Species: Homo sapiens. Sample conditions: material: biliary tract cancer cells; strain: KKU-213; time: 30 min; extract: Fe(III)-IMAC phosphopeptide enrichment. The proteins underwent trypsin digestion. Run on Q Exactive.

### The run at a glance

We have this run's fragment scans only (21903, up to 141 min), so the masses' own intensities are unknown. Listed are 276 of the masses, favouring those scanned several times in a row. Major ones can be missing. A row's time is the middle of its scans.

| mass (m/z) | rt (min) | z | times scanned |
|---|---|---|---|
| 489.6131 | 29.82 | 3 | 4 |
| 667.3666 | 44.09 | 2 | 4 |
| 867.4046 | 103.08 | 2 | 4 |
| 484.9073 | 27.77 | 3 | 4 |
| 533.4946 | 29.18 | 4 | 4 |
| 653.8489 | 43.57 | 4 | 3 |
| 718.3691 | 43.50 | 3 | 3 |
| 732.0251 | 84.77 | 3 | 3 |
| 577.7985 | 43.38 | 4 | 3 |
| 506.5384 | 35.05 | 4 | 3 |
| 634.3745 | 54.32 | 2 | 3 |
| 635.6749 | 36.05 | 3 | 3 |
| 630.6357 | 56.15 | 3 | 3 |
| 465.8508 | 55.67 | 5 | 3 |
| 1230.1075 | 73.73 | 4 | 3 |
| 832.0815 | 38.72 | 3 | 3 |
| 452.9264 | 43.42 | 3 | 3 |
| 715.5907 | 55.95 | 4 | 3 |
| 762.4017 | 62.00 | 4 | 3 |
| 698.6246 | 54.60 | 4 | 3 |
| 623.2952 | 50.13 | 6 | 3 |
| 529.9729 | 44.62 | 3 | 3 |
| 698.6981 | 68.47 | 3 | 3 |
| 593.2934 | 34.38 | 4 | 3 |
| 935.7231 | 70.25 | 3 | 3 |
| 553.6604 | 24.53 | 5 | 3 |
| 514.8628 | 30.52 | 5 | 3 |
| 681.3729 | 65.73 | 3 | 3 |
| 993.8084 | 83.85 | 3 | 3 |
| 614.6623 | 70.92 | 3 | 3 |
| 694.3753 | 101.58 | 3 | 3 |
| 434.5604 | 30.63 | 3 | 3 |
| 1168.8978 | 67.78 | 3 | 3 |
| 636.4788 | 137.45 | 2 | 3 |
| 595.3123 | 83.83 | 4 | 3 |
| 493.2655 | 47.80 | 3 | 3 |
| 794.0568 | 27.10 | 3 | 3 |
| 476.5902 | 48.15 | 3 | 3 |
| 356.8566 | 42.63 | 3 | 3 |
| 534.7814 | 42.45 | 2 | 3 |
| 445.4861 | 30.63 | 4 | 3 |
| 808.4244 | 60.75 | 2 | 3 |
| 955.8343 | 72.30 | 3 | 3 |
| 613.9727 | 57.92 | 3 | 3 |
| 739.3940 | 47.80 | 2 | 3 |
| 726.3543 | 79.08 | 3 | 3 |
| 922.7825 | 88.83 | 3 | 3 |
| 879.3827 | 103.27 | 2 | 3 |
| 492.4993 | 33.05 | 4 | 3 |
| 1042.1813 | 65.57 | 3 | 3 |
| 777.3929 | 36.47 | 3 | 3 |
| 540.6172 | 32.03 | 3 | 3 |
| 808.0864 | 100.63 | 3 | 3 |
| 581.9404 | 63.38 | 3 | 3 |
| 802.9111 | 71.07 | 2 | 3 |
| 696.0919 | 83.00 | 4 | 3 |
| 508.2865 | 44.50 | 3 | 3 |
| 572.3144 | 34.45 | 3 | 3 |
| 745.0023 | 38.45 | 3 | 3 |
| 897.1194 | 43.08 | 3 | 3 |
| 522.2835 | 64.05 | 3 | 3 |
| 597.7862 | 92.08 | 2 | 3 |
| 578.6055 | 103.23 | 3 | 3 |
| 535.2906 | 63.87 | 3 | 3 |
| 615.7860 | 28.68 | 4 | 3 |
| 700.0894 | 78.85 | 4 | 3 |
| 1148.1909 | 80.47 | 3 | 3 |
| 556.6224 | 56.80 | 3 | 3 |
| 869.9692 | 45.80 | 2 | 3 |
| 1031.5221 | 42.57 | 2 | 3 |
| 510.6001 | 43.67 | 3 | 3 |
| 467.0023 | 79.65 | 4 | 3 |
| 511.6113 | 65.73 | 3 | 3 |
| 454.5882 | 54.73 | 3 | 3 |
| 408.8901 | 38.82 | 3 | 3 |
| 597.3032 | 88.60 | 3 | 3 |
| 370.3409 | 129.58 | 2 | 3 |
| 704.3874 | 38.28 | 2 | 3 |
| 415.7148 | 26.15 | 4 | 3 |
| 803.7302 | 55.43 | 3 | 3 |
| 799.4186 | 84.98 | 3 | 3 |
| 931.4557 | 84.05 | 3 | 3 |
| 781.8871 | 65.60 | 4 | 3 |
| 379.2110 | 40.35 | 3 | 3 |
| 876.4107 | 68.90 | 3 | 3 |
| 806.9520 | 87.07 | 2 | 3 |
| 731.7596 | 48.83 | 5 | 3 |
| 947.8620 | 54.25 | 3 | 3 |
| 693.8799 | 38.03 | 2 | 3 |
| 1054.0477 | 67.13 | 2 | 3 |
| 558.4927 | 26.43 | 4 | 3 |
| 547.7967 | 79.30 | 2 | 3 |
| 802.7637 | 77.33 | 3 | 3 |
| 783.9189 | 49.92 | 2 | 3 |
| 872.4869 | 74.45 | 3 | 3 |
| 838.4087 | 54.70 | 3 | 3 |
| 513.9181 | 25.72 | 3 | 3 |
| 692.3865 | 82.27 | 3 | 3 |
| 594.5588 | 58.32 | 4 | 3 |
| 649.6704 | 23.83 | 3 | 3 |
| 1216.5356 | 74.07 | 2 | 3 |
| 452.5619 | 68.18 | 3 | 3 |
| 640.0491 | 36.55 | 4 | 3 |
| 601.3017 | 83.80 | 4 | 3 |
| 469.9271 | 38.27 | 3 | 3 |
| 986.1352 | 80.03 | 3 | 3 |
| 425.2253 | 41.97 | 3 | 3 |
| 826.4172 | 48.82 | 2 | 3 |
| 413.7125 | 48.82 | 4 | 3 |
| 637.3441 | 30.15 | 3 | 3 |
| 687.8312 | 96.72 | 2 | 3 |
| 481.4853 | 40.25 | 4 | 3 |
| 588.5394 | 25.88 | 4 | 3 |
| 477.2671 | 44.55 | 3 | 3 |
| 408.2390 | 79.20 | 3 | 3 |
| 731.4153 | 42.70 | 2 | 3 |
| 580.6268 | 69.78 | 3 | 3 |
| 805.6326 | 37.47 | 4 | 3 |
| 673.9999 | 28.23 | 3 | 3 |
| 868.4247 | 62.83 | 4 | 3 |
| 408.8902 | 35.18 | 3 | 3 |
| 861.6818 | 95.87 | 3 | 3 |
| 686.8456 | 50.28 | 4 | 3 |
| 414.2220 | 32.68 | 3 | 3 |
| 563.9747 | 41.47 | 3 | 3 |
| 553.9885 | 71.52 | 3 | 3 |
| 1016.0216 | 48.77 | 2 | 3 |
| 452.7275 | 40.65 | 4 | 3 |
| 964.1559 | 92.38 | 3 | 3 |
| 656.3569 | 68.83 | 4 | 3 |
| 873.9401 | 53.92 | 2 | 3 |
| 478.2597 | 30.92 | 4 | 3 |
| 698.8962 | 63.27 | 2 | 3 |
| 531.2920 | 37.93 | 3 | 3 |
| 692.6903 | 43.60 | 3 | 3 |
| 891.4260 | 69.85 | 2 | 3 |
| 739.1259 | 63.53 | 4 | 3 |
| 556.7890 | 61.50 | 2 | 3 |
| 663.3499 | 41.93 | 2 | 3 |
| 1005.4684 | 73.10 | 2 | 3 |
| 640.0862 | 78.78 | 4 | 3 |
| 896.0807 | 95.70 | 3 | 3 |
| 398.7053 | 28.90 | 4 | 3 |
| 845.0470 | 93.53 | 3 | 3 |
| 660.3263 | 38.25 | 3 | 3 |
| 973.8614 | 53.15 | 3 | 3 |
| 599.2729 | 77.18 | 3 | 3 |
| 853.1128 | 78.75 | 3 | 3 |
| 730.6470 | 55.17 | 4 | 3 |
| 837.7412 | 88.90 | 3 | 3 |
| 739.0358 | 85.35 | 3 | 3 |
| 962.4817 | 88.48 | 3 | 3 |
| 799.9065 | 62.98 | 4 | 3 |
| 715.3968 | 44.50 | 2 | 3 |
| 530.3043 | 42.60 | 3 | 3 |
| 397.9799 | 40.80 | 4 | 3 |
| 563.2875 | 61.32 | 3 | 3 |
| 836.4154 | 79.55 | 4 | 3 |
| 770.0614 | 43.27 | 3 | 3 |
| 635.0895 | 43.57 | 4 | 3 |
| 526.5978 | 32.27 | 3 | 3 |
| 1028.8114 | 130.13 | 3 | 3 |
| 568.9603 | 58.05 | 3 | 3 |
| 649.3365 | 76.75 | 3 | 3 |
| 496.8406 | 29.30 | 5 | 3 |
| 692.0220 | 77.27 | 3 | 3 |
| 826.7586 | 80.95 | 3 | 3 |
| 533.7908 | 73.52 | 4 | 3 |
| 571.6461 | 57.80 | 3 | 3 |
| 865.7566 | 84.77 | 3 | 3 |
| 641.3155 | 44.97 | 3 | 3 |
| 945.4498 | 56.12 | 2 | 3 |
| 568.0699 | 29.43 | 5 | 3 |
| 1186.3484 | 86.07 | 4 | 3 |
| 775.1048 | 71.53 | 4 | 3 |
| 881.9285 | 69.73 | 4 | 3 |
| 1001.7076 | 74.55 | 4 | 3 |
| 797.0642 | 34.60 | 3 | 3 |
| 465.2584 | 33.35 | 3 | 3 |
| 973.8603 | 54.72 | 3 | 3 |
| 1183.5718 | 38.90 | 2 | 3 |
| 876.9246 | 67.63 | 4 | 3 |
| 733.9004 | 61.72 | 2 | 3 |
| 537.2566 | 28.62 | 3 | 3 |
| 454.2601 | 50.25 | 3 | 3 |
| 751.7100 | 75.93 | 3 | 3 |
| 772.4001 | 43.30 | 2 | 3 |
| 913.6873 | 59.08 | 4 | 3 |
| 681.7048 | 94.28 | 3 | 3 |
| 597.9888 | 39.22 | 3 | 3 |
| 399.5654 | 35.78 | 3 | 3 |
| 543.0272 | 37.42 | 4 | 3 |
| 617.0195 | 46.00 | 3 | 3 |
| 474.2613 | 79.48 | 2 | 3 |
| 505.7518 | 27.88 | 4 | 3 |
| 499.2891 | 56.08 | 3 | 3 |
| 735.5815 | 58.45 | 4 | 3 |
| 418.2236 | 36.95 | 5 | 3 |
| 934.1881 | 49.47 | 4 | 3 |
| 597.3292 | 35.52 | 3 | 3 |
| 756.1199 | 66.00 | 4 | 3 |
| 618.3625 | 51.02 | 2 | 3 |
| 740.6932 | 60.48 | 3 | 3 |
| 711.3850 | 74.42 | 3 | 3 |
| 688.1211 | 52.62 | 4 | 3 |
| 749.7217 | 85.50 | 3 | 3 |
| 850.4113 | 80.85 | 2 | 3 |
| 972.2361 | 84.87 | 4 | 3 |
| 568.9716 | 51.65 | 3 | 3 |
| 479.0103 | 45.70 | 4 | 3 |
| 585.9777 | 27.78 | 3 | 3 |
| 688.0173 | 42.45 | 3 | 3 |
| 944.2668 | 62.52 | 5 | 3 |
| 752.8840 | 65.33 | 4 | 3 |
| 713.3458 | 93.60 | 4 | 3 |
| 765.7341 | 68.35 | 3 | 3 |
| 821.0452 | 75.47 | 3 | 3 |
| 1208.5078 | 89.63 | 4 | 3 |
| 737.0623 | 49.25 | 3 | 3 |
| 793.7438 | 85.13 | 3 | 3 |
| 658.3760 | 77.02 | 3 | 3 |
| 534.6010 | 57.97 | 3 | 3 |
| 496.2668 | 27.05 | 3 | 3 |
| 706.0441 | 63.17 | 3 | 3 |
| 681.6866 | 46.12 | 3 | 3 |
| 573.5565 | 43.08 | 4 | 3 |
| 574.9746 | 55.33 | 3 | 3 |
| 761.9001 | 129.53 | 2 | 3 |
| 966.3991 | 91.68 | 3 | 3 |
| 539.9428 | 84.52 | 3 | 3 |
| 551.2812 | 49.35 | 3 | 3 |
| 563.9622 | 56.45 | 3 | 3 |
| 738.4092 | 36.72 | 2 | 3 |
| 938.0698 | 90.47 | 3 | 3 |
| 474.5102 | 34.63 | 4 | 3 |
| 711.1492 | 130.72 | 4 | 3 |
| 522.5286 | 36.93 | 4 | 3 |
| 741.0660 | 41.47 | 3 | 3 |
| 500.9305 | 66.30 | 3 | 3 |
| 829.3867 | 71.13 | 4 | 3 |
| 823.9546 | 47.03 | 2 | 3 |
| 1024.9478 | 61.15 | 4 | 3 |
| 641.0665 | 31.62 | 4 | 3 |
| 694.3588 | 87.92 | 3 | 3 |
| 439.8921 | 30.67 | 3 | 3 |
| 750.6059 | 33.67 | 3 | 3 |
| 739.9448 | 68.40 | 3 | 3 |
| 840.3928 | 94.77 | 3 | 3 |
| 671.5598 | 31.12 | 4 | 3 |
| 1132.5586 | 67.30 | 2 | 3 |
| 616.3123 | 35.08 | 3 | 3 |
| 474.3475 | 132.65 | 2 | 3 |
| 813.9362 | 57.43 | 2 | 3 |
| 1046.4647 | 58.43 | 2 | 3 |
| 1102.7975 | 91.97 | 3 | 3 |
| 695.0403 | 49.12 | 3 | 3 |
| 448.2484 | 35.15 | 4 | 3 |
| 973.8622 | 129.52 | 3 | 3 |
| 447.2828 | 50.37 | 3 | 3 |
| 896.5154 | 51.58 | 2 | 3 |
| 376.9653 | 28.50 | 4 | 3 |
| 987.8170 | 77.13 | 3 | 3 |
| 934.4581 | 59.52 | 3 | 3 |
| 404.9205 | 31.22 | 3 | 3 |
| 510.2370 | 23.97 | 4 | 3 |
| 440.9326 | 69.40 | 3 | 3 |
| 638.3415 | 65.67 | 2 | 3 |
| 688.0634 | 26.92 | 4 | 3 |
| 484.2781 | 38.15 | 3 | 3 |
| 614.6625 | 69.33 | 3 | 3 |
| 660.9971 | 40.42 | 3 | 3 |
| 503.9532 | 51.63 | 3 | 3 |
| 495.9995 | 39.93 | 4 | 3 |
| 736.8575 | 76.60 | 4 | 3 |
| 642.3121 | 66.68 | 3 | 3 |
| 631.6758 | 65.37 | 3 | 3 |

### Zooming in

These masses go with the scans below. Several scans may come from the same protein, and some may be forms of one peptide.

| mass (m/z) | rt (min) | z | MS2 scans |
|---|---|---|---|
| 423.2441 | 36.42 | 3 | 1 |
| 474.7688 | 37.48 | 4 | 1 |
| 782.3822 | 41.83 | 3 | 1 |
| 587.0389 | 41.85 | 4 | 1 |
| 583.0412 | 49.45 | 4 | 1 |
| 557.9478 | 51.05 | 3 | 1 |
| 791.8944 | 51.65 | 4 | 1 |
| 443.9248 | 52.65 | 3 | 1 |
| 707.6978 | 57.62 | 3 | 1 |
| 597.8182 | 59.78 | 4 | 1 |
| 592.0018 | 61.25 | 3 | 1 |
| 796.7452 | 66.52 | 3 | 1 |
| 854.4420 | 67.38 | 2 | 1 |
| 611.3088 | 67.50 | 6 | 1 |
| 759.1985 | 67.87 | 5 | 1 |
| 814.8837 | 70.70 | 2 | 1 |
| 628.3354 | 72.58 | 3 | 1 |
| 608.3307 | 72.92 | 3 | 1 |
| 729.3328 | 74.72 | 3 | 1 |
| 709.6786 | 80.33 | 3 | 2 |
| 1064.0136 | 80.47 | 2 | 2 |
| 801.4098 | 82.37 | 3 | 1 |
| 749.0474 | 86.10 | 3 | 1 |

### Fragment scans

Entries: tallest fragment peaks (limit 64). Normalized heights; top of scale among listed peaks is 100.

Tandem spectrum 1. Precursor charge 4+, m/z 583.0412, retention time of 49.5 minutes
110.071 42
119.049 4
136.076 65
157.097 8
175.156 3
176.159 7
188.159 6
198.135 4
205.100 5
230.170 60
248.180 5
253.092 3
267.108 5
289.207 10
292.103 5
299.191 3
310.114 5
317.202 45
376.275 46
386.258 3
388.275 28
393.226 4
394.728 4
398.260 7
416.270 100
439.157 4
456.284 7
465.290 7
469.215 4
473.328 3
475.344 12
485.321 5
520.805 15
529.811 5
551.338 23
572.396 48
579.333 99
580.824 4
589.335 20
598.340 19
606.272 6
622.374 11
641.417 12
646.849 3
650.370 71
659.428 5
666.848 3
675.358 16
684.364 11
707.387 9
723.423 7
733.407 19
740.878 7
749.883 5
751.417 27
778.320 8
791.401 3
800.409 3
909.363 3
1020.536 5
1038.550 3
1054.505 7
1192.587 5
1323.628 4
Top hit: (+229.16)-SVYATMGDHENRS(+79.97)PVK(+229.16)
Probability: 99%
Competing matches: -
Source protein: Msx2-interacting protein (SPEN, Q96T58)
Ion assignments:
m/z 110.071: imm(H)
m/z 136.076: imm(Y)
m/z 230.170: whole tag
m/z 253.092: DH internal
m/z 267.108: HE internal
m/z 289.207: a1
m/z 310.114: GDH internal
m/z 317.202: b1
m/z 376.275: y1
m/z 388.275: a2
m/z 398.260: b2-H2O
m/z 416.270: b2
m/z 439.157: GDHE internal
m/z 456.284: y6-H3PO4^2+
m/z 475.344: y2
m/z 520.805: y7-H3PO4^2+
m/z 551.338: a3
m/z 572.396: y3
m/z 579.333: b3
m/z 589.335: y8-H3PO4^2+
m/z 622.374: a4
m/z 641.417: y4-H3PO4
m/z 646.849: y9-H3PO4^2+
m/z 650.370: b4
m/z 675.358: y10-H3PO4^2+
m/z 723.423: a5
m/z 733.407: b5-H2O
m/z 740.878: y11-H3PO4^2+
m/z 751.417: b5
m/z 791.401: y12-H3PO4^2+
m/z 1054.505: b8

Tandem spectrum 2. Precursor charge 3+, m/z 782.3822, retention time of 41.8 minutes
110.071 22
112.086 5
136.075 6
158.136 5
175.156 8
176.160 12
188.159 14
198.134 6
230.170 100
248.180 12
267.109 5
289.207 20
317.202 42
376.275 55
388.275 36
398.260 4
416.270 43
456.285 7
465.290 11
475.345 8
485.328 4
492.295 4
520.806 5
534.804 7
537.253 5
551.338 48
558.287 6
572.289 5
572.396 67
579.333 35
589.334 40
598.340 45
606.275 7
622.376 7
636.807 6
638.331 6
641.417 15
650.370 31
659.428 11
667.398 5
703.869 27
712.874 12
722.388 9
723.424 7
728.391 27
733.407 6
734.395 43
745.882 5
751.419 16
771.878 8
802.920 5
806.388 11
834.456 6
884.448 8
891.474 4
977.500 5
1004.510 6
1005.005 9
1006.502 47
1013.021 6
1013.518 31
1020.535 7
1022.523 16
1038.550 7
Against scan 1, the neutral mass is about 15.99 Da heavier. Recurring here: that scan's b1, b2, b3, b4, b5, y1, y2 and y3.
Top hit: (+229.16)-SVYATM(+15.99)GDHENRS(+79.97)PVK(+229.16)
Probability: 98%
Competing matches: -
Source protein: Msx2-interacting protein (SPEN, Q96T58)
Ion assignments:
m/z 110.071: imm(H)
m/z 112.086: imm(R-NH3)
m/z 136.075: imm(Y)
m/z 230.170: whole tag
m/z 267.109: HE internal
m/z 289.207: a1
m/z 317.202: b1
m/z 376.275: y1
m/z 388.275: a2
m/z 398.260: b2-H2O
m/z 416.270: b2
m/z 456.285: y6-H3PO4^2+
m/z 475.345: y2
m/z 520.806: y7-H3PO4^2+
m/z 537.253: HENR internal
m/z 551.338: a3
m/z 572.396: y3
m/z 579.333: b3
m/z 589.334: y8-H3PO4^2+
m/z 622.376: a4
m/z 641.417: y4-H3PO4
m/z 650.370: b4
m/z 723.424: a5
m/z 733.407: b5-H2O
m/z 751.419: b5
m/z 834.456: b6-CH4SO
m/z 891.474: b7-CH4SO
m/z 1006.502: b8-CH4SO

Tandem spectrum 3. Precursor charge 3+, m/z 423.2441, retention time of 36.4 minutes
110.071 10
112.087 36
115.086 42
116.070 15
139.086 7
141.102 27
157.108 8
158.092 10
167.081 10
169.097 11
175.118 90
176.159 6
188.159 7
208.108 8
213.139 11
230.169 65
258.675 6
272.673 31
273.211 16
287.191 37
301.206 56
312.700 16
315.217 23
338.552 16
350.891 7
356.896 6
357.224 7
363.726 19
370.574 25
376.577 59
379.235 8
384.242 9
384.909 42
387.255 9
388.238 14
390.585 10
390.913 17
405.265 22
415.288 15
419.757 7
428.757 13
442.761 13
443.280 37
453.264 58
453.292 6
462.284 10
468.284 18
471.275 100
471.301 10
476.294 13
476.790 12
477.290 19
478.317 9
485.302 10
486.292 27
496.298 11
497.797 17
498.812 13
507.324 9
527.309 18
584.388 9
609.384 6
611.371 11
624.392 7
Top hit: none found

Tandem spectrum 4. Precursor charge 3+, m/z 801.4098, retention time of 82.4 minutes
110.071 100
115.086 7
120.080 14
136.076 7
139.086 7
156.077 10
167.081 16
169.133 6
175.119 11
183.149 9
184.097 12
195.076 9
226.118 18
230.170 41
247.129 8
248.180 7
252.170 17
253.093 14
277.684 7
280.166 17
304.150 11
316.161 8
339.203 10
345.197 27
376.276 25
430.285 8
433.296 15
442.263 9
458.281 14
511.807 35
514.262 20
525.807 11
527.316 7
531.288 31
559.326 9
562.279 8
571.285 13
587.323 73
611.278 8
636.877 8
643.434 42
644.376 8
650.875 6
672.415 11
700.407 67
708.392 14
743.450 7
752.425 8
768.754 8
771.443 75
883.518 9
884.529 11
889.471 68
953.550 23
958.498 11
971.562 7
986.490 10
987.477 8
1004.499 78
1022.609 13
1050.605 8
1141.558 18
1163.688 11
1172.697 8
Top hit: (+229.16)-DLELALS(+79.97)PIHNSSALPTTGR selected as M+1
Probability: 80%
Competing matches: (+229.16)-DLELALSPIHN(+0.98)S(+79.97)SALPTTGR, probability 15%
Source protein: Serine/threonine-protein kinase greatwall (MASTL, Q96GX5)
Ion assignments (best match):
m/z 110.071: imm(H)
m/z 175.119: y1
m/z 230.170: whole tag
m/z 316.161: y3-NH3
m/z 345.197: b1
m/z 430.285: a2
m/z 458.281: b2
m/z 514.262: y5-NH3
m/z 531.288: y5
m/z 559.326: a3
m/z 562.279: y11-NH3^2+
m/z 587.323: b3
m/z 644.376: y6
m/z 650.875: b10-H3PO4^2+
m/z 672.415: a4
m/z 700.407: b4
m/z 743.450: a5
m/z 771.443: b5
m/z 884.529: b6
m/z 889.471: y9
m/z 953.550: b7-H3PO4
m/z 986.490: y10-NH3
m/z 1050.605: b8-H3PO4
m/z 1163.688: b9-H3PO4

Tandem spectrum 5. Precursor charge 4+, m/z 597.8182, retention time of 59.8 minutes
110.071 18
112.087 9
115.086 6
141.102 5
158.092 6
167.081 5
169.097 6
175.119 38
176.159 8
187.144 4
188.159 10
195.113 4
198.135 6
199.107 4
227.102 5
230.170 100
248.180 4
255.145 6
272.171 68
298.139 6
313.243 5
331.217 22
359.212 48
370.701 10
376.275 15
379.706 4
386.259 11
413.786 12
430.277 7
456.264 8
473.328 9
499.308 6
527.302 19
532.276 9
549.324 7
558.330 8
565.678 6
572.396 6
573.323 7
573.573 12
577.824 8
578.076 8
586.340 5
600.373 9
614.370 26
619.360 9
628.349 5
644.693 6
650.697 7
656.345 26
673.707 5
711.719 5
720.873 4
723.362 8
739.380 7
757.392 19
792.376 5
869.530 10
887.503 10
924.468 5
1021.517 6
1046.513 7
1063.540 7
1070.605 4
Top hit: (+229.16)-EPAETLK(+229.16)PPEGWRS(+79.97)PR
Probability: 99%
Competing matches: -
Source protein: Msx2-interacting protein (SPEN, Q96T58)
Ion assignments:
m/z 112.087: imm(R-NH3)
m/z 141.102: PA-CO internal
m/z 158.092: y1-NH3
m/z 169.097: PA internal
m/z 175.119: y1
m/z 195.113: PP internal
m/z 199.107: PE-CO internal
m/z 227.102: PE internal
m/z 230.170: whole tag
m/z 255.145: y2-NH3
m/z 272.171: y2
m/z 298.139: y4^2+
m/z 331.217: a1
m/z 359.212: b1
m/z 370.701: y6-H3PO4^2+
m/z 456.264: b2
m/z 499.308: a3
m/z 527.302: b3
m/z 532.276: y9-H3PO4^2+
m/z 572.396: TLK(+229.16) internal
m/z 573.323: precursor-H3PO4^4+
m/z 573.573: precursor-H3PO4^4+ 13C
m/z 614.370: b7^2+
m/z 628.349: a4
m/z 650.697: b13^3+
m/z 656.345: b4
m/z 739.380: b5-H2O
m/z 757.392: b5
m/z 869.530: PAETLK(+229.16) internal
m/z 1063.540: y9-H3PO4

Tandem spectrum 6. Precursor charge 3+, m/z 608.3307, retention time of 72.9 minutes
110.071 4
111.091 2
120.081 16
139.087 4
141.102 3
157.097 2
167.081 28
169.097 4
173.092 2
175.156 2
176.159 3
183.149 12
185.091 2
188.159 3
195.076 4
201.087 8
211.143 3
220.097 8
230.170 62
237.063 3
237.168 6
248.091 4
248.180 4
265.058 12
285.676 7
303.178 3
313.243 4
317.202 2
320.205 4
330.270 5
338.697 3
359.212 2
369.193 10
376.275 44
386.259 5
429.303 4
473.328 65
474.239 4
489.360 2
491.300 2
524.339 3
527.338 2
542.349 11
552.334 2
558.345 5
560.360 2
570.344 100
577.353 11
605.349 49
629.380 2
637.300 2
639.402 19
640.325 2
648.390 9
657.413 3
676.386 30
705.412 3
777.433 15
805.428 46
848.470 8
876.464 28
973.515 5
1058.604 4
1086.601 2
Top hit: (+229.16)-LEVVTMPSPS(+79.97)PK(+229.16)
Probability: 25%
Competing matches: something else, probability 75%
Source protein: Methionyl-tRNA formyltransferase, mitochondrial (MTFMT, Q96DP5), if the peptide is right
Ion assignments:
m/z 230.170: whole tag
m/z 237.168: y2^2+
m/z 320.205: y4-H3PO4^2+
m/z 369.193: y4^2+
m/z 376.275: y1
m/z 473.328: y2
m/z 542.349: y3-H3PO4
m/z 639.402: y4-H3PO4
m/z 640.325: y3
m/z 1058.604: a8
m/z 1086.601: b8

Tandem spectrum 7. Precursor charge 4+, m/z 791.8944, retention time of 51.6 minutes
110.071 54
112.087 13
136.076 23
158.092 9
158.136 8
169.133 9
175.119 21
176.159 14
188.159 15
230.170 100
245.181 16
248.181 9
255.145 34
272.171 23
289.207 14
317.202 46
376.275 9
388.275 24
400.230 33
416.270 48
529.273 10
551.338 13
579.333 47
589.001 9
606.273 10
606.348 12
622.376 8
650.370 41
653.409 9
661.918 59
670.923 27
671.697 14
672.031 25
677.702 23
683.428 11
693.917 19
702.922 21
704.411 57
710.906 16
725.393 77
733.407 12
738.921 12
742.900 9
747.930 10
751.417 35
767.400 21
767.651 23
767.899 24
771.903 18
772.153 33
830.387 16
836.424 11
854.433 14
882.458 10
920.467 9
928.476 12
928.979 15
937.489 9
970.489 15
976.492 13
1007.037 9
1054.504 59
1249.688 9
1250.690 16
Compared with scan 1, this peptide measures about 835.41 Da heavier. Recurring here: that scan's b1, b2, b3, b4, b5 and b8.
Top hit: (+229.16)-SVYATMGDHENRS(+79.97)PVK(+229.16)EPVEQPR
Probability: 99%
Competing matches: -
Source protein: Msx2-interacting protein (SPEN, Q96T58)
Ion assignments:
m/z 110.071: imm(H)
m/z 112.087: imm(R-NH3)
m/z 136.076: imm(Y)
m/z 158.092: y1-NH3
m/z 175.119: y1
m/z 230.170: whole tag
m/z 255.145: y2-NH3
m/z 272.171: y2
m/z 289.207: a1
m/z 317.202: b1
m/z 388.275: a2
m/z 400.230: y3
m/z 416.270: b2
m/z 529.273: y4
m/z 551.338: a3
m/z 579.333: b3
m/z 606.348: y8^2+
m/z 622.376: a4
m/z 650.370: b4
m/z 683.428: PVK(+229.16)E internal
m/z 704.411: y10^2+
m/z 725.393: y6
m/z 733.407: b5-H2O
m/z 738.921: y11-H3PO4^2+
m/z 751.417: b5
m/z 767.400: precursor-H3PO4^4+
m/z 767.651: precursor-H3PO4^4+ 13C
m/z 767.899: precursor-H3PO4^4+ 13C2
m/z 830.387: b13-H3PO4^2+
m/z 836.424: y7-H2O
m/z 854.433: y7
m/z 882.458: b6
m/z 1007.037: y15-H3PO4^2+
m/z 1054.504: b8

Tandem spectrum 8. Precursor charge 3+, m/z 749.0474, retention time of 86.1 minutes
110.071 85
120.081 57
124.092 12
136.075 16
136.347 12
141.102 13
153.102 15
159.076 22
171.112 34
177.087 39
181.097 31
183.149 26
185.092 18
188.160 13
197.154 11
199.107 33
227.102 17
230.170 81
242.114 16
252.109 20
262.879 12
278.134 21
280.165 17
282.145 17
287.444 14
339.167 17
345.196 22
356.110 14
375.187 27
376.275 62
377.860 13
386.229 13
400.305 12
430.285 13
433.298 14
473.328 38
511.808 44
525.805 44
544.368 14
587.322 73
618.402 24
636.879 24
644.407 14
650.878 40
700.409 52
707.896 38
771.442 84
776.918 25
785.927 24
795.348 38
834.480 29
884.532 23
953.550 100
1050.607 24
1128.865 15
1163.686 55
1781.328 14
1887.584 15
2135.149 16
Top hit: (+229.16)-DLELALS(+79.97)PIHNSSALPTTG
Probability: 99%
Competing matches: -
Source protein: Serine/threonine-protein kinase greatwall (MASTL, Q96GX5)
Ion assignments:
m/z 110.071: imm(H)
m/z 159.076: y2-H2O
m/z 171.112: PT-CO internal
m/z 177.087: y2
m/z 181.097: PT-H2O internal
m/z 199.107: PT internal
m/z 230.170: whole tag
m/z 252.109: HN internal
m/z 278.134: y3
m/z 345.196: b1
m/z 375.187: y4
m/z 430.285: a2
m/z 587.322: b3
m/z 650.878: b10-H3PO4^2+
m/z 700.409: b4
m/z 707.896: b11-H3PO4^2+
m/z 771.442: b5
m/z 884.532: b6
m/z 953.550: b7-H3PO4
m/z 1050.607: b8-H3PO4
m/z 1163.686: b9-H3PO4

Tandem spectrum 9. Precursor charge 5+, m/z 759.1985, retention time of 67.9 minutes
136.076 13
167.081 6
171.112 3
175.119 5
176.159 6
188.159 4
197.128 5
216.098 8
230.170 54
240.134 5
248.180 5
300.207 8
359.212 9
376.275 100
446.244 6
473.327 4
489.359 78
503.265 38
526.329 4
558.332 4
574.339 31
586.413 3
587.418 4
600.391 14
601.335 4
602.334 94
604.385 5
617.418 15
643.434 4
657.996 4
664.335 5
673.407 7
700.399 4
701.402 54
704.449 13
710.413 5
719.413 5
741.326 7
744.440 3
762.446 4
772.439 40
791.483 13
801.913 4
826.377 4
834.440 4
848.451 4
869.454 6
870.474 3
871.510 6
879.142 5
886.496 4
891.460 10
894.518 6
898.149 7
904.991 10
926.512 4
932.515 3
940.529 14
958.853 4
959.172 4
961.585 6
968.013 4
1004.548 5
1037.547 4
Top hit: (+229.16)-ESGVVAVS(+79.97)PEK(+229.16)SES(+79.97)PQK(+229.16)EDGLSSQLK(+229.16)
Probability: 85%
Competing matches: (+229.16)-ESGVVAVS(+79.97)PEK(+229.16)S(+79.97)ESPQK(+229.16)EDGLSSQLK(+229.16), probability 10%
Source protein: Msx2-interacting protein (SPEN, Q96T58)
Ion assignments (best match):
m/z 171.112: VA internal
m/z 216.098: SQ internal
m/z 230.170: whole tag
m/z 359.212: b1
m/z 376.275: y1
m/z 446.244: b2
m/z 489.359: y2
m/z 503.265: b3
m/z 574.339: a4
m/z 600.391: y3-NH3
m/z 602.334: b4
m/z 617.418: y3
m/z 673.407: a5
m/z 701.402: b5
m/z 704.449: y4
m/z 744.440: a6
m/z 762.446: b11-H3PO4^2+
m/z 772.439: b6
m/z 791.483: y5
m/z 870.474: b13-H3PO4^2+
m/z 871.510: b7
m/z 894.518: y12^2+
m/z 940.529: b8-H3PO4
m/z 961.585: y7

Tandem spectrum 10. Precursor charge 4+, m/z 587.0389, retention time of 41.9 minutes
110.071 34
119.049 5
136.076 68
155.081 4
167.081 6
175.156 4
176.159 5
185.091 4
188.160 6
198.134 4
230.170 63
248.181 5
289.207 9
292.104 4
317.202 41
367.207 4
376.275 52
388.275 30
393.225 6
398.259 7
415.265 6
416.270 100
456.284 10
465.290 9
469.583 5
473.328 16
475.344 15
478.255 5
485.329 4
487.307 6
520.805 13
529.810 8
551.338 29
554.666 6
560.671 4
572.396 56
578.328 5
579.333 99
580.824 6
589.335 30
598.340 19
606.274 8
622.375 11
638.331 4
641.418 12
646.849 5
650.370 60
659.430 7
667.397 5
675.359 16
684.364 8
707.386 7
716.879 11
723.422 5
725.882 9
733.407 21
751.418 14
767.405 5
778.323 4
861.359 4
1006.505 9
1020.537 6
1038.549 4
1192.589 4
The same neutral mass as scan 2, at another charge and at about the same time. Recurring here: scan 2's b1, b2, b3, b4, b5, y1, y2 and y3.
Top hit: (+229.16)-SVYATM(+15.99)GDHENRS(+79.97)PVK(+229.16)
Probability: 99%
Competing matches: -
Source protein: Msx2-interacting protein (SPEN, Q96T58)
Ion assignments:
m/z 110.071: imm(H)
m/z 136.076: imm(Y)
m/z 230.170: whole tag
m/z 289.207: a1
m/z 317.202: b1
m/z 376.275: y1
m/z 388.275: a2
m/z 398.259: b2-H2O
m/z 416.270: b2
m/z 456.284: y6-H3PO4^2+
m/z 475.344: y2
m/z 520.805: y7-H3PO4^2+
m/z 551.338: a3
m/z 572.396: y3
m/z 579.333: b3
m/z 589.335: y8-H3PO4^2+
m/z 622.375: a4
m/z 641.418: y4-H3PO4
m/z 646.849: y9-H3PO4^2+
m/z 650.370: b4
m/z 675.359: y10-H3PO4^2+
m/z 723.422: a5
m/z 733.407: b5-H2O
m/z 751.418: b5
m/z 1006.505: b8-CH4SO

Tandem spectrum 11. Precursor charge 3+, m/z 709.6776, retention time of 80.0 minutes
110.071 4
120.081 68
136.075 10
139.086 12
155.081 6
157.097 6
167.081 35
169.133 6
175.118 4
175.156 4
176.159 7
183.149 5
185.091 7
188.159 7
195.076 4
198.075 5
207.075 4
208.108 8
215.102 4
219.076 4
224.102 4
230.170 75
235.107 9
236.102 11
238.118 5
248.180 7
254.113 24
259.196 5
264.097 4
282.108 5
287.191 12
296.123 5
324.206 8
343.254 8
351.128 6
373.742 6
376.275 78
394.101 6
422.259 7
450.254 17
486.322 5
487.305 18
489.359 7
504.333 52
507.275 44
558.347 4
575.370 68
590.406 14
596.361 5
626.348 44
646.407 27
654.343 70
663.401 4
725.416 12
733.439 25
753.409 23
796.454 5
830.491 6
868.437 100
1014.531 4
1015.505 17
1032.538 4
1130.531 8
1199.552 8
Top hit: (+229.16)-GYGFVDFDS(+79.97)PSAAQK(+229.16)
Probability: 99%
Competing matches: -
Source protein: RNA-binding motif, single-stranded-interacting protein 2 (RBMS2, Q15434)
Ion assignments:
m/z 120.081: imm(F)
m/z 136.075: imm(Y)
m/z 157.097: PS-CO internal
m/z 167.081: PS-H2O internal
m/z 185.091: PS internal
m/z 215.102: VD internal
m/z 230.170: whole tag
m/z 259.196: a1
m/z 287.191: b1
m/z 376.275: y1
m/z 422.259: a2
m/z 450.254: b2
m/z 486.322: y2-H2O
m/z 487.305: y2-NH3
m/z 504.333: y2
m/z 507.275: b3
m/z 558.347: y3-NH3
m/z 575.370: y3
m/z 626.348: a4
m/z 646.407: y4
m/z 654.343: b4
m/z 725.416: a5
m/z 733.439: y5
m/z 753.409: b5
m/z 830.491: y6
m/z 868.437: b6
m/z 1014.531: y8-H3PO4
m/z 1015.505: b7
m/z 1130.531: b8
m/z 1199.552: b9-H3PO4

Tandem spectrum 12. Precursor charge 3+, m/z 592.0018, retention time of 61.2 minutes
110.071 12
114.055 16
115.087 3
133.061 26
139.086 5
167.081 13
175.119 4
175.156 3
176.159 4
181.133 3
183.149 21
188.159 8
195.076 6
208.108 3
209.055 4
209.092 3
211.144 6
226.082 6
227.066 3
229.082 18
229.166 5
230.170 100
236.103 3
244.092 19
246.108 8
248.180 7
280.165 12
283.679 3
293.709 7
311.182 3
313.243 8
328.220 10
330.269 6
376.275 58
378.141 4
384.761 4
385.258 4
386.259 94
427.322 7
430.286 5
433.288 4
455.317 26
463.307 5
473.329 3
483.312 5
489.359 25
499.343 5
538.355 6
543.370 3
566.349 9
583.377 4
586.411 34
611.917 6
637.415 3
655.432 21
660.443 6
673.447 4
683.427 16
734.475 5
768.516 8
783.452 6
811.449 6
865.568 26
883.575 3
Top hit: (+42.01)-ADQPK(+229.16)PIS(+79.97)PLK(+229.16)
Probability: 99%
Competing matches: -
Source protein: Mitochondrial carnitine/acylcarnitine carrier protein (SLC25A20, O43772)
Ion assignments:
m/z 114.055: b1
m/z 229.082: b2
m/z 230.170: whole tag
m/z 293.709: y3^2+
m/z 328.220: y4-H3PO4^2+
m/z 376.275: y1
m/z 378.141: PIS(+79.97) internal
m/z 384.761: y5-H3PO4^2+
m/z 433.288: y6-H3PO4^2+
m/z 489.359: y2
m/z 583.377: QPK(+229.16) internal
m/z 586.411: y3
m/z 611.917: y7-H3PO4^2+
m/z 655.432: y4-H3PO4
m/z 660.443: y8-H3PO4^2+
m/z 768.516: y5-H3PO4
m/z 783.452: a5
m/z 811.449: b5
m/z 865.568: y6-H3PO4

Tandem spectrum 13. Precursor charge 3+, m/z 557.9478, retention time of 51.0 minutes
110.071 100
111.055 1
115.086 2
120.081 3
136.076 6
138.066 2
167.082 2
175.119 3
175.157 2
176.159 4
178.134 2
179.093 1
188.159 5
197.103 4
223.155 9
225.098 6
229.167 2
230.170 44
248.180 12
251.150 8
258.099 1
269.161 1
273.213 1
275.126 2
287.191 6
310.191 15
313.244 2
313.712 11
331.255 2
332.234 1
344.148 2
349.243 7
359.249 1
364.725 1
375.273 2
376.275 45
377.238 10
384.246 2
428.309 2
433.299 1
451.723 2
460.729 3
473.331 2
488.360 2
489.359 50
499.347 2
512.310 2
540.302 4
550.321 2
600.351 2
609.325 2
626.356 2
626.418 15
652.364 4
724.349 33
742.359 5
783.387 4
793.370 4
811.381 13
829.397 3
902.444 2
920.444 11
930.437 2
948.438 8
Top hit: (+229.16)-FYSDS(+79.97)HHLK(+229.16)
Probability: 70%
Competing matches: (+229.16)-FYS(+79.97)DSHHLK(+229.16), probability 25%
Source protein: PHD finger protein 3 (PHF3, Q92576)
Ion assignments (best match):
m/z 110.071: imm(H)
m/z 120.081: imm(F)
m/z 136.076: imm(Y)
m/z 223.155: HL-CO internal
m/z 230.170: whole tag
m/z 251.150: HL internal
m/z 275.126: HH internal
m/z 313.712: y3^2+
m/z 349.243: a1
m/z 359.249: y1-NH3
m/z 376.275: y1
m/z 377.238: b1
m/z 489.359: y2
m/z 512.310: a2
m/z 540.302: b2
m/z 609.325: b3-H2O
m/z 626.418: y3
m/z 724.349: b4-H2O
m/z 742.359: b4
m/z 811.381: b5-H3PO4
m/z 948.438: b6-H3PO4

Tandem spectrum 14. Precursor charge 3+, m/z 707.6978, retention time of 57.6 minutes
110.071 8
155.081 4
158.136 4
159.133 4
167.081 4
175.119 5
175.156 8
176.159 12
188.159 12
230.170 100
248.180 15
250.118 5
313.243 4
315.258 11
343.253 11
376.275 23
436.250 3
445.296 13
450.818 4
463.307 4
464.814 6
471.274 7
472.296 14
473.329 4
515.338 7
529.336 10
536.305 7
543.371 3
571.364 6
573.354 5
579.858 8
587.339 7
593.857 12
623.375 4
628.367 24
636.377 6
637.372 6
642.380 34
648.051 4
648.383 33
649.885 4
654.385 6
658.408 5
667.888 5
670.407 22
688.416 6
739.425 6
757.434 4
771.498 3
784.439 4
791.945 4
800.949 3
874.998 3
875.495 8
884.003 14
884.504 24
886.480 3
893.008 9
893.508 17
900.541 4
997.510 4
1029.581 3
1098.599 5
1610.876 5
Top hit: (+229.16)-IEVK(+229.16)EES(+79.97)PQS(+79.97)K(+229.16)
Probability: 99%
Competing matches: -
Source protein: Protein 4.1 (EPB41, P11171)
Ion assignments:
m/z 230.170: whole tag
m/z 315.258: a1
m/z 343.253: b1
m/z 376.275: y1
m/z 445.296: y2-H3PO4
m/z 464.814: b4^2+
m/z 472.296: b2
m/z 529.336: b5^2+
m/z 543.371: a3
m/z 571.364: b3
m/z 573.354: y3-H3PO4
m/z 593.857: b6^2+
m/z 628.367: b7-H3PO4^2+
m/z 670.407: y4-H3PO4

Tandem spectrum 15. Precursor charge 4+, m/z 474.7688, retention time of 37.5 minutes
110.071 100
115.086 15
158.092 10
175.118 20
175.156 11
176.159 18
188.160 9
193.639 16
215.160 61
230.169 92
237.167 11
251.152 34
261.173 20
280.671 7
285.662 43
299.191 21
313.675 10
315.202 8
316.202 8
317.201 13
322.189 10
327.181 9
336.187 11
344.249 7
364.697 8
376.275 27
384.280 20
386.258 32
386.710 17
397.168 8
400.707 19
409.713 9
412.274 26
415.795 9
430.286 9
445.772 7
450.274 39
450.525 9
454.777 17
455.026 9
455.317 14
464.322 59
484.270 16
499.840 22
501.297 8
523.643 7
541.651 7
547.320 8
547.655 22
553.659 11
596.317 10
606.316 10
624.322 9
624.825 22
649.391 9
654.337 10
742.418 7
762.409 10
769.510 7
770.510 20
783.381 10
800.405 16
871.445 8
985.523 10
Top hit: (+229.16)-RDS(+79.97)TEAPK(+229.16)PK(+229.16)
Probability: 95%
Competing matches: -
Source protein: Integrator complex subunit 1 (INTS1, Q8N201)
Ion assignments:
m/z 193.639: b1^2+
m/z 230.169: whole tag
m/z 237.167: y2^2+
m/z 251.152: b2^2+
m/z 285.662: b3-H3PO4^2+
m/z 336.187: b4-H3PO4^2+
m/z 376.275: y1
m/z 400.707: b5-H3PO4^2+
m/z 415.795: y3^2+
m/z 450.274: precursor-H3PO4^4+
m/z 450.525: precursor-H3PO4^4+ 13C
m/z 455.317: y2-H2O
m/z 464.322: y4^2+
m/z 484.270: b2-NH3
m/z 499.840: y5^2+
m/z 501.297: b2
m/z 649.391: y8-H3PO4^2+
m/z 800.405: b5-H3PO4
m/z 871.445: b6-H3PO4

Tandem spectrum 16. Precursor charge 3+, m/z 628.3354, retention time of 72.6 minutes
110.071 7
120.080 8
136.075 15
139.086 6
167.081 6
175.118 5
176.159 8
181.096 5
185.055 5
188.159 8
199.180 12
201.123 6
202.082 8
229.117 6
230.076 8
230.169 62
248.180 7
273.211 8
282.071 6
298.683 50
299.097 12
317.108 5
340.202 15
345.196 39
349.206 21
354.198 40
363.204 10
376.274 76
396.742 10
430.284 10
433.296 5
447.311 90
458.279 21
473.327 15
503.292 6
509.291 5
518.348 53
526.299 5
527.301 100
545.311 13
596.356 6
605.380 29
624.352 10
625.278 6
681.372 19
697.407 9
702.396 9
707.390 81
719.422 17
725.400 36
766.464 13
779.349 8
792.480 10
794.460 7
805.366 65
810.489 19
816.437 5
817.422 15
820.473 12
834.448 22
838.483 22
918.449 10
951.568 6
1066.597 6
Top hit: (+229.16)-DLS(+79.97)PTLIDNSAAK(+229.16)
Probability: 98%
Competing matches: -
Source protein: CTTNBP2 N-terminal-like protein (CTTNBP2NL, Q9P2B4)
Ion assignments:
m/z 201.123: ID-CO internal
m/z 202.082: NS internal
m/z 229.117: ID internal
m/z 230.076: DN internal
m/z 230.169: whole tag
m/z 299.097: DNS-H2O internal
m/z 317.108: DNS internal
m/z 345.196: b1
m/z 376.274: y1
m/z 430.284: a2
m/z 447.311: y2
m/z 458.279: b2
m/z 518.348: y3
m/z 527.301: b3-H3PO4
m/z 605.380: y4
m/z 624.352: b4-H3PO4
m/z 625.278: b3
m/z 702.396: y5-NH3
m/z 719.422: y5
m/z 725.400: b5-H3PO4
m/z 805.366: b5-H2O
m/z 816.437: y6-H2O
m/z 817.422: y6-NH3
m/z 834.448: y6
m/z 838.483: b6-H3PO4
m/z 918.449: b6-H2O
m/z 951.568: b7-H3PO4
m/z 1066.597: b8-H3PO4

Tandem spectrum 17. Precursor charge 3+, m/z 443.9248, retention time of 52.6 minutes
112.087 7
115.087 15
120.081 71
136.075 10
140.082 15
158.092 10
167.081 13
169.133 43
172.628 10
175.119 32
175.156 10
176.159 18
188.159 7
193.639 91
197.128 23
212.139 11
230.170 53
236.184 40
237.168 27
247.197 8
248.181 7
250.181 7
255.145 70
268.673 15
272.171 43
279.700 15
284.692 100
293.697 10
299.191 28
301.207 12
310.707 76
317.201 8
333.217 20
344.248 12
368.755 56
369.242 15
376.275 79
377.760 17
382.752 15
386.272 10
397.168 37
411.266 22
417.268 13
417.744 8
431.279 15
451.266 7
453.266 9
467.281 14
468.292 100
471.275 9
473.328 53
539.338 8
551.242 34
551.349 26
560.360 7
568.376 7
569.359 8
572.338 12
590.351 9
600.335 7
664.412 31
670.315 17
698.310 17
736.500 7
Top hit: (+229.16)-RLSTHSPFR
Probability: 85%
Competing matches: something else, probability 15%
Source protein: Protein 4.1 (EPB41, P11171)
Ion assignments:
m/z 112.087: imm(R-NH3)
m/z 120.081: imm(F)
m/z 158.092: y1-NH3
m/z 175.119: y1
m/z 193.639: b1^2+
m/z 230.170: whole tag
m/z 250.181: b2^2+
m/z 284.692: b3-H2O^2+
m/z 293.697: b3^2+
m/z 386.272: b1
m/z 568.376: b3-H2O
m/z 569.359: b3-NH3

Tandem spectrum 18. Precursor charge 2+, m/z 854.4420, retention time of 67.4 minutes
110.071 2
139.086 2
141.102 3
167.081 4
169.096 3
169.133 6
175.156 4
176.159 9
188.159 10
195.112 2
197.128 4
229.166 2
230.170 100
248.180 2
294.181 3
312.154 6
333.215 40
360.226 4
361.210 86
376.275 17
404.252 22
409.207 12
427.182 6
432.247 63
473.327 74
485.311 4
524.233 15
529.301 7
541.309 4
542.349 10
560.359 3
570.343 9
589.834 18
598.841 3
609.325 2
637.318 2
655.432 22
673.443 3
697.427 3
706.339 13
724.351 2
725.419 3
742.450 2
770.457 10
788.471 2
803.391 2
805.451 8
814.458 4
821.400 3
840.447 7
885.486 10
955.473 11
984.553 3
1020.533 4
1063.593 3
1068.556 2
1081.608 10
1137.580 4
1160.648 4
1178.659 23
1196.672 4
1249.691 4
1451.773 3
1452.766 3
Top hit: (+229.16)-MAPPVDDLS(+79.97)PK(+229.16)
Probability: 99%
Competing matches: -
Source protein: PHD finger protein 3 (PHF3, Q92576)
Ion assignments:
m/z 141.102: AP-CO internal
m/z 169.096: AP internal
m/z 169.133: PV-CO internal
m/z 195.112: PP internal
m/z 197.128: PV internal
m/z 230.170: whole tag
m/z 294.181: PPV internal
m/z 312.154: PVD internal
m/z 333.215: a1
m/z 361.210: b1
m/z 376.275: y1
m/z 404.252: a2
m/z 409.207: PPVD internal
m/z 427.182: PVDD internal
m/z 432.247: b2
m/z 473.327: y2
m/z 524.233: PPVDD internal
m/z 529.301: b3
m/z 541.309: y8-H3PO4^2+
m/z 542.349: y3-H3PO4
m/z 589.834: y9-H3PO4^2+
m/z 637.318: PPVDDL internal
m/z 655.432: y4-H3PO4
m/z 697.427: a5
m/z 725.419: b5
m/z 770.457: y5-H3PO4
m/z 805.451: precursor-H3PO4^2+
m/z 840.447: b6
m/z 885.486: y6-H3PO4
m/z 955.473: b7
m/z 984.553: y7-H3PO4
m/z 1068.556: b8
m/z 1081.608: y8-H3PO4
m/z 1137.580: b9-H3PO4
m/z 1178.659: y9-H3PO4
m/z 1249.691: y10-H3PO4

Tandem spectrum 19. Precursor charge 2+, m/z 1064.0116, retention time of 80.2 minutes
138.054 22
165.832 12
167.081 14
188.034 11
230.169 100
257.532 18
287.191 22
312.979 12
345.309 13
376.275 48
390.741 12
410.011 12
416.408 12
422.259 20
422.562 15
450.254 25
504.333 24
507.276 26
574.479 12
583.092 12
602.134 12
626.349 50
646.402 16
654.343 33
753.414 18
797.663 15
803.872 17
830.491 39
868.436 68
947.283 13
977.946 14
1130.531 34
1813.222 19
The same neutral mass as scan 11, at another charge and at about the same time. The peaks in common include that scan's b4, b5, b6, b8, y1, y2, y4 and y6.
Top hit: (+229.16)-GYGFVDFDS(+79.97)PSAAQK(+229.16)
Probability: 99%
Competing matches: -
Source protein: RNA-binding motif, single-stranded-interacting protein 2 (RBMS2, Q15434)
Ion assignments:
m/z 230.169: whole tag
m/z 287.191: b1
m/z 376.275: y1
m/z 422.259: a2
m/z 450.254: b2
m/z 504.333: y2
m/z 507.276: b3
m/z 626.349: a4
m/z 646.402: y4
m/z 654.343: b4
m/z 753.414: b5
m/z 830.491: y6
m/z 868.436: b6
m/z 1130.531: b8

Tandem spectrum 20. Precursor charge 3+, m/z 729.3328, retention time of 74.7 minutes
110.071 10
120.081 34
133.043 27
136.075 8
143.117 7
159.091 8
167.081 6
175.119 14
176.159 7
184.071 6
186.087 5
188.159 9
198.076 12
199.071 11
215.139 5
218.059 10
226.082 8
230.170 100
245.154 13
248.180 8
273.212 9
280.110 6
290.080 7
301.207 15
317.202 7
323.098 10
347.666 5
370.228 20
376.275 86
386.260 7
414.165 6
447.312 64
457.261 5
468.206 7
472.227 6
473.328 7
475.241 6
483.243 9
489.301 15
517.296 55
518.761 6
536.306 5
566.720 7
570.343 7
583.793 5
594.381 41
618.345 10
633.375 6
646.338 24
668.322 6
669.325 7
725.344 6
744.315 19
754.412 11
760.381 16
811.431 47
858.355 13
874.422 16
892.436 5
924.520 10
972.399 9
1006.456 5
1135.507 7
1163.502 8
Top hit: (+229.16)-AS(+79.97)FENNC(+57.02)EIGC(+57.02)FAK(+229.16) selected as M+1
Probability: 99%
Competing matches: -
Source protein: Eukaryotic translation initiation factor 6 (EIF6, P56537)
Ion assignments:
m/z 120.081: imm(F)
m/z 133.043: imm(C(cam))
m/z 218.059: GC(+57.02) internal
m/z 230.170: whole tag
m/z 273.212: a1
m/z 290.080: C(+57.02)E internal
m/z 301.207: b1
m/z 370.228: b2-H3PO4
m/z 376.275: y1
m/z 447.312: y2
m/z 468.206: b2
m/z 517.296: b3-H3PO4
m/z 594.381: y3
m/z 646.338: b4-H3PO4
m/z 744.315: b4
m/z 754.412: y4
m/z 760.381: b5-H3PO4
m/z 811.431: y5
m/z 858.355: b5
m/z 874.422: b6-H3PO4
m/z 924.520: y6
m/z 972.399: b6
m/z 1163.502: b8-H3PO4

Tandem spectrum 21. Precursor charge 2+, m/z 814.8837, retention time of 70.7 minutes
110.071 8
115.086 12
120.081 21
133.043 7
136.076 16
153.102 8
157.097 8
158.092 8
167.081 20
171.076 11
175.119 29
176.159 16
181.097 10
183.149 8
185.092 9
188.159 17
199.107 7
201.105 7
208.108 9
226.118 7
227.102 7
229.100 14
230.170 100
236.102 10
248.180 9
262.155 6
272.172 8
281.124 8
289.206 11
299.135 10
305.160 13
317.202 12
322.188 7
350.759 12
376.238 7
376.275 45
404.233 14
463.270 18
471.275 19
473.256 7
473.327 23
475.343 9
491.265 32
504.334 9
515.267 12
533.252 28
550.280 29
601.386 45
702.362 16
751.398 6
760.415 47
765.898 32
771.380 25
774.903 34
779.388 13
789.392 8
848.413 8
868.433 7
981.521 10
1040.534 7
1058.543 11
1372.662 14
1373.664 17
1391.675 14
Top hit: (+229.16)-SSSPNS(+79.97)PLPMFR
Probability: 90%
Competing matches: -
Source protein: C-myc promoter-binding protein (DENND4A, Q7Z401)
Ion assignments:
m/z 120.081: imm(F)
m/z 158.092: y1-NH3
m/z 175.119: y1
m/z 230.170: whole tag
m/z 281.124: SPN-H2O internal
m/z 289.206: a1
m/z 299.135: SPN internal
m/z 305.160: y2-NH3
m/z 317.202: b1
m/z 322.188: y2
m/z 376.238: a2
m/z 404.233: b2
m/z 463.270: a3
m/z 473.256: b3-H2O
m/z 491.265: b3
m/z 533.252: y4-NH3
m/z 550.280: y4
m/z 702.362: b5
m/z 760.415: y6
m/z 765.898: precursor-H3PO4^2+
m/z 771.380: b6-H3PO4
m/z 868.433: b7-H3PO4
m/z 981.521: b8-H3PO4
m/z 1040.534: y9-H3PO4

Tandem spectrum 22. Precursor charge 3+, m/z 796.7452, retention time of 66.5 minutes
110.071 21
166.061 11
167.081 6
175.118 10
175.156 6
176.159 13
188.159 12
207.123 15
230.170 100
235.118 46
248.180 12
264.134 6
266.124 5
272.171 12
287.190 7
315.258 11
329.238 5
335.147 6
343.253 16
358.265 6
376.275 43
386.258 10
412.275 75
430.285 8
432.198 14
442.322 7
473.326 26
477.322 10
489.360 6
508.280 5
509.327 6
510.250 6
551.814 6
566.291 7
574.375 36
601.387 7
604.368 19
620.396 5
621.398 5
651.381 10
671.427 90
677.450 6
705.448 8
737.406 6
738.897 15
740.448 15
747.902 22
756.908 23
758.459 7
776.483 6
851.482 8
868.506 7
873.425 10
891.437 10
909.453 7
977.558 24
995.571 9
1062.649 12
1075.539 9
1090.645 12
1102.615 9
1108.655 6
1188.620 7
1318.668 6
Top hit: (+229.16)-LS(+79.97)PPVASGGIPHQS(+79.97)PPTK(+229.16)
Probability: 99%
Competing matches: -
Source protein: Msx2-interacting protein (SPEN, Q96T58)
Ion assignments:
m/z 110.071: imm(H)
m/z 207.123: PH-CO internal
m/z 230.170: whole tag
m/z 235.118: PH internal
m/z 266.124: HQ internal
m/z 315.258: a1
m/z 343.253: b1
m/z 358.265: y1-H2O
m/z 376.275: y1
m/z 412.275: b2-H3PO4
m/z 477.322: y2
m/z 509.327: b3-H3PO4
m/z 510.250: b2
m/z 551.814: y8-H3PO4^2+
m/z 574.375: y3
m/z 671.427: y4
m/z 705.448: b5-H3PO4
m/z 740.448: y5-H3PO4
m/z 776.483: b6-H3PO4
m/z 868.506: y6-H3PO4
m/z 977.558: b9-H3PO4
m/z 1075.539: b9
m/z 1090.645: b10-H3PO4
m/z 1102.615: y8-H3PO4
m/z 1188.620: b10

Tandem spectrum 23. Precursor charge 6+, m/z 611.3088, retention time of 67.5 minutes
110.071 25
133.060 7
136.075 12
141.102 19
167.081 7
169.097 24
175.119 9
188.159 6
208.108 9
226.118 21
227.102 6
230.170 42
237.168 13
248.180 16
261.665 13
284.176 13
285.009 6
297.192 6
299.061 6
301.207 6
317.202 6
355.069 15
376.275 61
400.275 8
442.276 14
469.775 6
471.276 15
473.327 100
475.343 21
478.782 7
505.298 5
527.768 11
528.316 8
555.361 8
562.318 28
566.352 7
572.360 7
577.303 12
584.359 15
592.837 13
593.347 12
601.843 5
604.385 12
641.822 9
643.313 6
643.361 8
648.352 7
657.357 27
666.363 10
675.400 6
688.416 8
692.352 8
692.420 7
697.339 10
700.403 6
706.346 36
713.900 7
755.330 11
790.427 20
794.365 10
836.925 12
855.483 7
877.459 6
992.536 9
Top hit: (+229.16)-AST(+79.97)PQPAPAGVPALASQHPPEEEVHYHLPVAR
Probability: 75%
Competing matches: (+229.16)-AS(+79.97)TPQPAPAGVPALASQHPPEEEVHYHLPVAR, probability 15%
Source protein: Msx2-interacting protein (SPEN, Q96T58)
Ion assignments (best match):
m/z 110.071: imm(H)
m/z 136.075: imm(Y)
m/z 175.119: y1
m/z 230.170: whole tag
m/z 301.207: b1
m/z 442.276: y4
m/z 471.276: b3-H3PO4
m/z 555.361: y5
m/z 692.420: y6
m/z 794.365: b5
m/z 836.925: y14^2+
m/z 855.483: y7
m/z 992.536: y8

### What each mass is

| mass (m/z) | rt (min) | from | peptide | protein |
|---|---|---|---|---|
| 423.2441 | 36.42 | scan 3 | no label | - |
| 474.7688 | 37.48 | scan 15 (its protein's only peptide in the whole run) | (+229.16)-RDS(+79.97)TEAPK(+229.16)PK(+229.16) | INTS1 (rests on one peptide) |
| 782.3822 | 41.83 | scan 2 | (+229.16)-SVYATM(+15.99)GDHENRS(+79.97)PVK(+229.16) | SPEN |
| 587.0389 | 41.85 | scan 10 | (+229.16)-SVYATM(+15.99)GDHENRS(+79.97)PVK(+229.16) | SPEN |
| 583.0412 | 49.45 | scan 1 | (+229.16)-SVYATMGDHENRS(+79.97)PVK(+229.16) | SPEN |
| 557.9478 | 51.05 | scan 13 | (+229.16)-FYSDS(+79.97)HHLK(+229.16) (site uncertain) | PHF3 |
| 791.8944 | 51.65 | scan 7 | (+229.16)-SVYATMGDHENRS(+79.97)PVK(+229.16)EPVEQPR | SPEN |
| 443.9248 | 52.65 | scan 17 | (+229.16)-RLSTHSPFR | EPB41 |
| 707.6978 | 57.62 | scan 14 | (+229.16)-IEVK(+229.16)EES(+79.97)PQS(+79.97)K(+229.16) | EPB41 |
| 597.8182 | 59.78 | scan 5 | (+229.16)-EPAETLK(+229.16)PPEGWRS(+79.97)PR | SPEN |
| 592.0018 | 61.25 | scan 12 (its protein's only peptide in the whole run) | (+42.01)-ADQPK(+229.16)PIS(+79.97)PLK(+229.16) | SLC25A20 (rests on one peptide) |
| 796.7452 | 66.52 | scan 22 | (+229.16)-LS(+79.97)PPVASGGIPHQS(+79.97)PPTK(+229.16) | SPEN |
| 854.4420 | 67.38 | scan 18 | (+229.16)-MAPPVDDLS(+79.97)PK(+229.16) | PHF3 |
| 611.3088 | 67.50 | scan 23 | (+229.16)-AST(+79.97)PQPAPAGVPALASQHPPEEEVHYHLPVAR (site uncertain) | SPEN |
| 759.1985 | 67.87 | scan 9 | (+229.16)-ESGVVAVS(+79.97)PEK(+229.16)SES(+79.97)PQK(+229.16)EDGLSSQLK(+229.16) (site uncertain) | SPEN |
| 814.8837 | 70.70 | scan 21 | (+229.16)-SSSPNS(+79.97)PLPMFR | DENND4A |
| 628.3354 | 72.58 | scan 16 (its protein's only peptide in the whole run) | (+229.16)-DLS(+79.97)PTLIDNSAAK(+229.16) | CTTNBP2NL (rests on one peptide) |
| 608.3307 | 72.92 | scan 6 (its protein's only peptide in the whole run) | (+229.16)-LEVVTMPSPS(+79.97)PK(+229.16) (only a guess) | MTFMT, if the peptide is right (rests on one peptide) |
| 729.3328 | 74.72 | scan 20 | (+229.16)-AS(+79.97)FENNC(+57.02)EIGC(+57.02)FAK(+229.16) selected as M+1 | EIF6 |
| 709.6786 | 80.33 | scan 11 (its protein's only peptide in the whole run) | (+229.16)-GYGFVDFDS(+79.97)PSAAQK(+229.16) | RBMS2 (rests on one peptide) |
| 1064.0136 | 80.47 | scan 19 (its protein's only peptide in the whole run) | (+229.16)-GYGFVDFDS(+79.97)PSAAQK(+229.16) | RBMS2 (rests on one peptide) |
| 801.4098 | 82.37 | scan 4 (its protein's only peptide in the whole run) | (+229.16)-DLELALS(+79.97)PIHNSSALPTTGR selected as M+1 (modification uncertain) | MASTL (rests on one peptide) |
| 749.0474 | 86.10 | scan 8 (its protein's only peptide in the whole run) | (+229.16)-DLELALS(+79.97)PIHNSSALPTTG | MASTL (rests on one peptide) |

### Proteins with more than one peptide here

- Scans 1, 2, 5, 7, 9, 10, 22 and 23: 6 peptides of Msx2-interacting protein (SPEN, Q96T58). These scans cover residues 1906-1928, 1970-1985, 2113-2138, 2480-2497 and 3137-3168 of its 3664 residues.
- Scans 4 and 8: 2 peptides of Serine/threonine-protein kinase greatwall (MASTL, Q96GX5). These scans cover residues 364-383 of its 879 residues.
- Scans 13 and 18: 2 peptides of PHD finger protein 3 (PHF3, Q92576). These scans cover residues 1125-1135 and 1923-1931 of its 2039 residues.
- Scans 14 and 17: 2 peptides of Protein 4.1 (EPB41, P11171). These scans cover residues 182-192 and 707-715 of its 864 residues.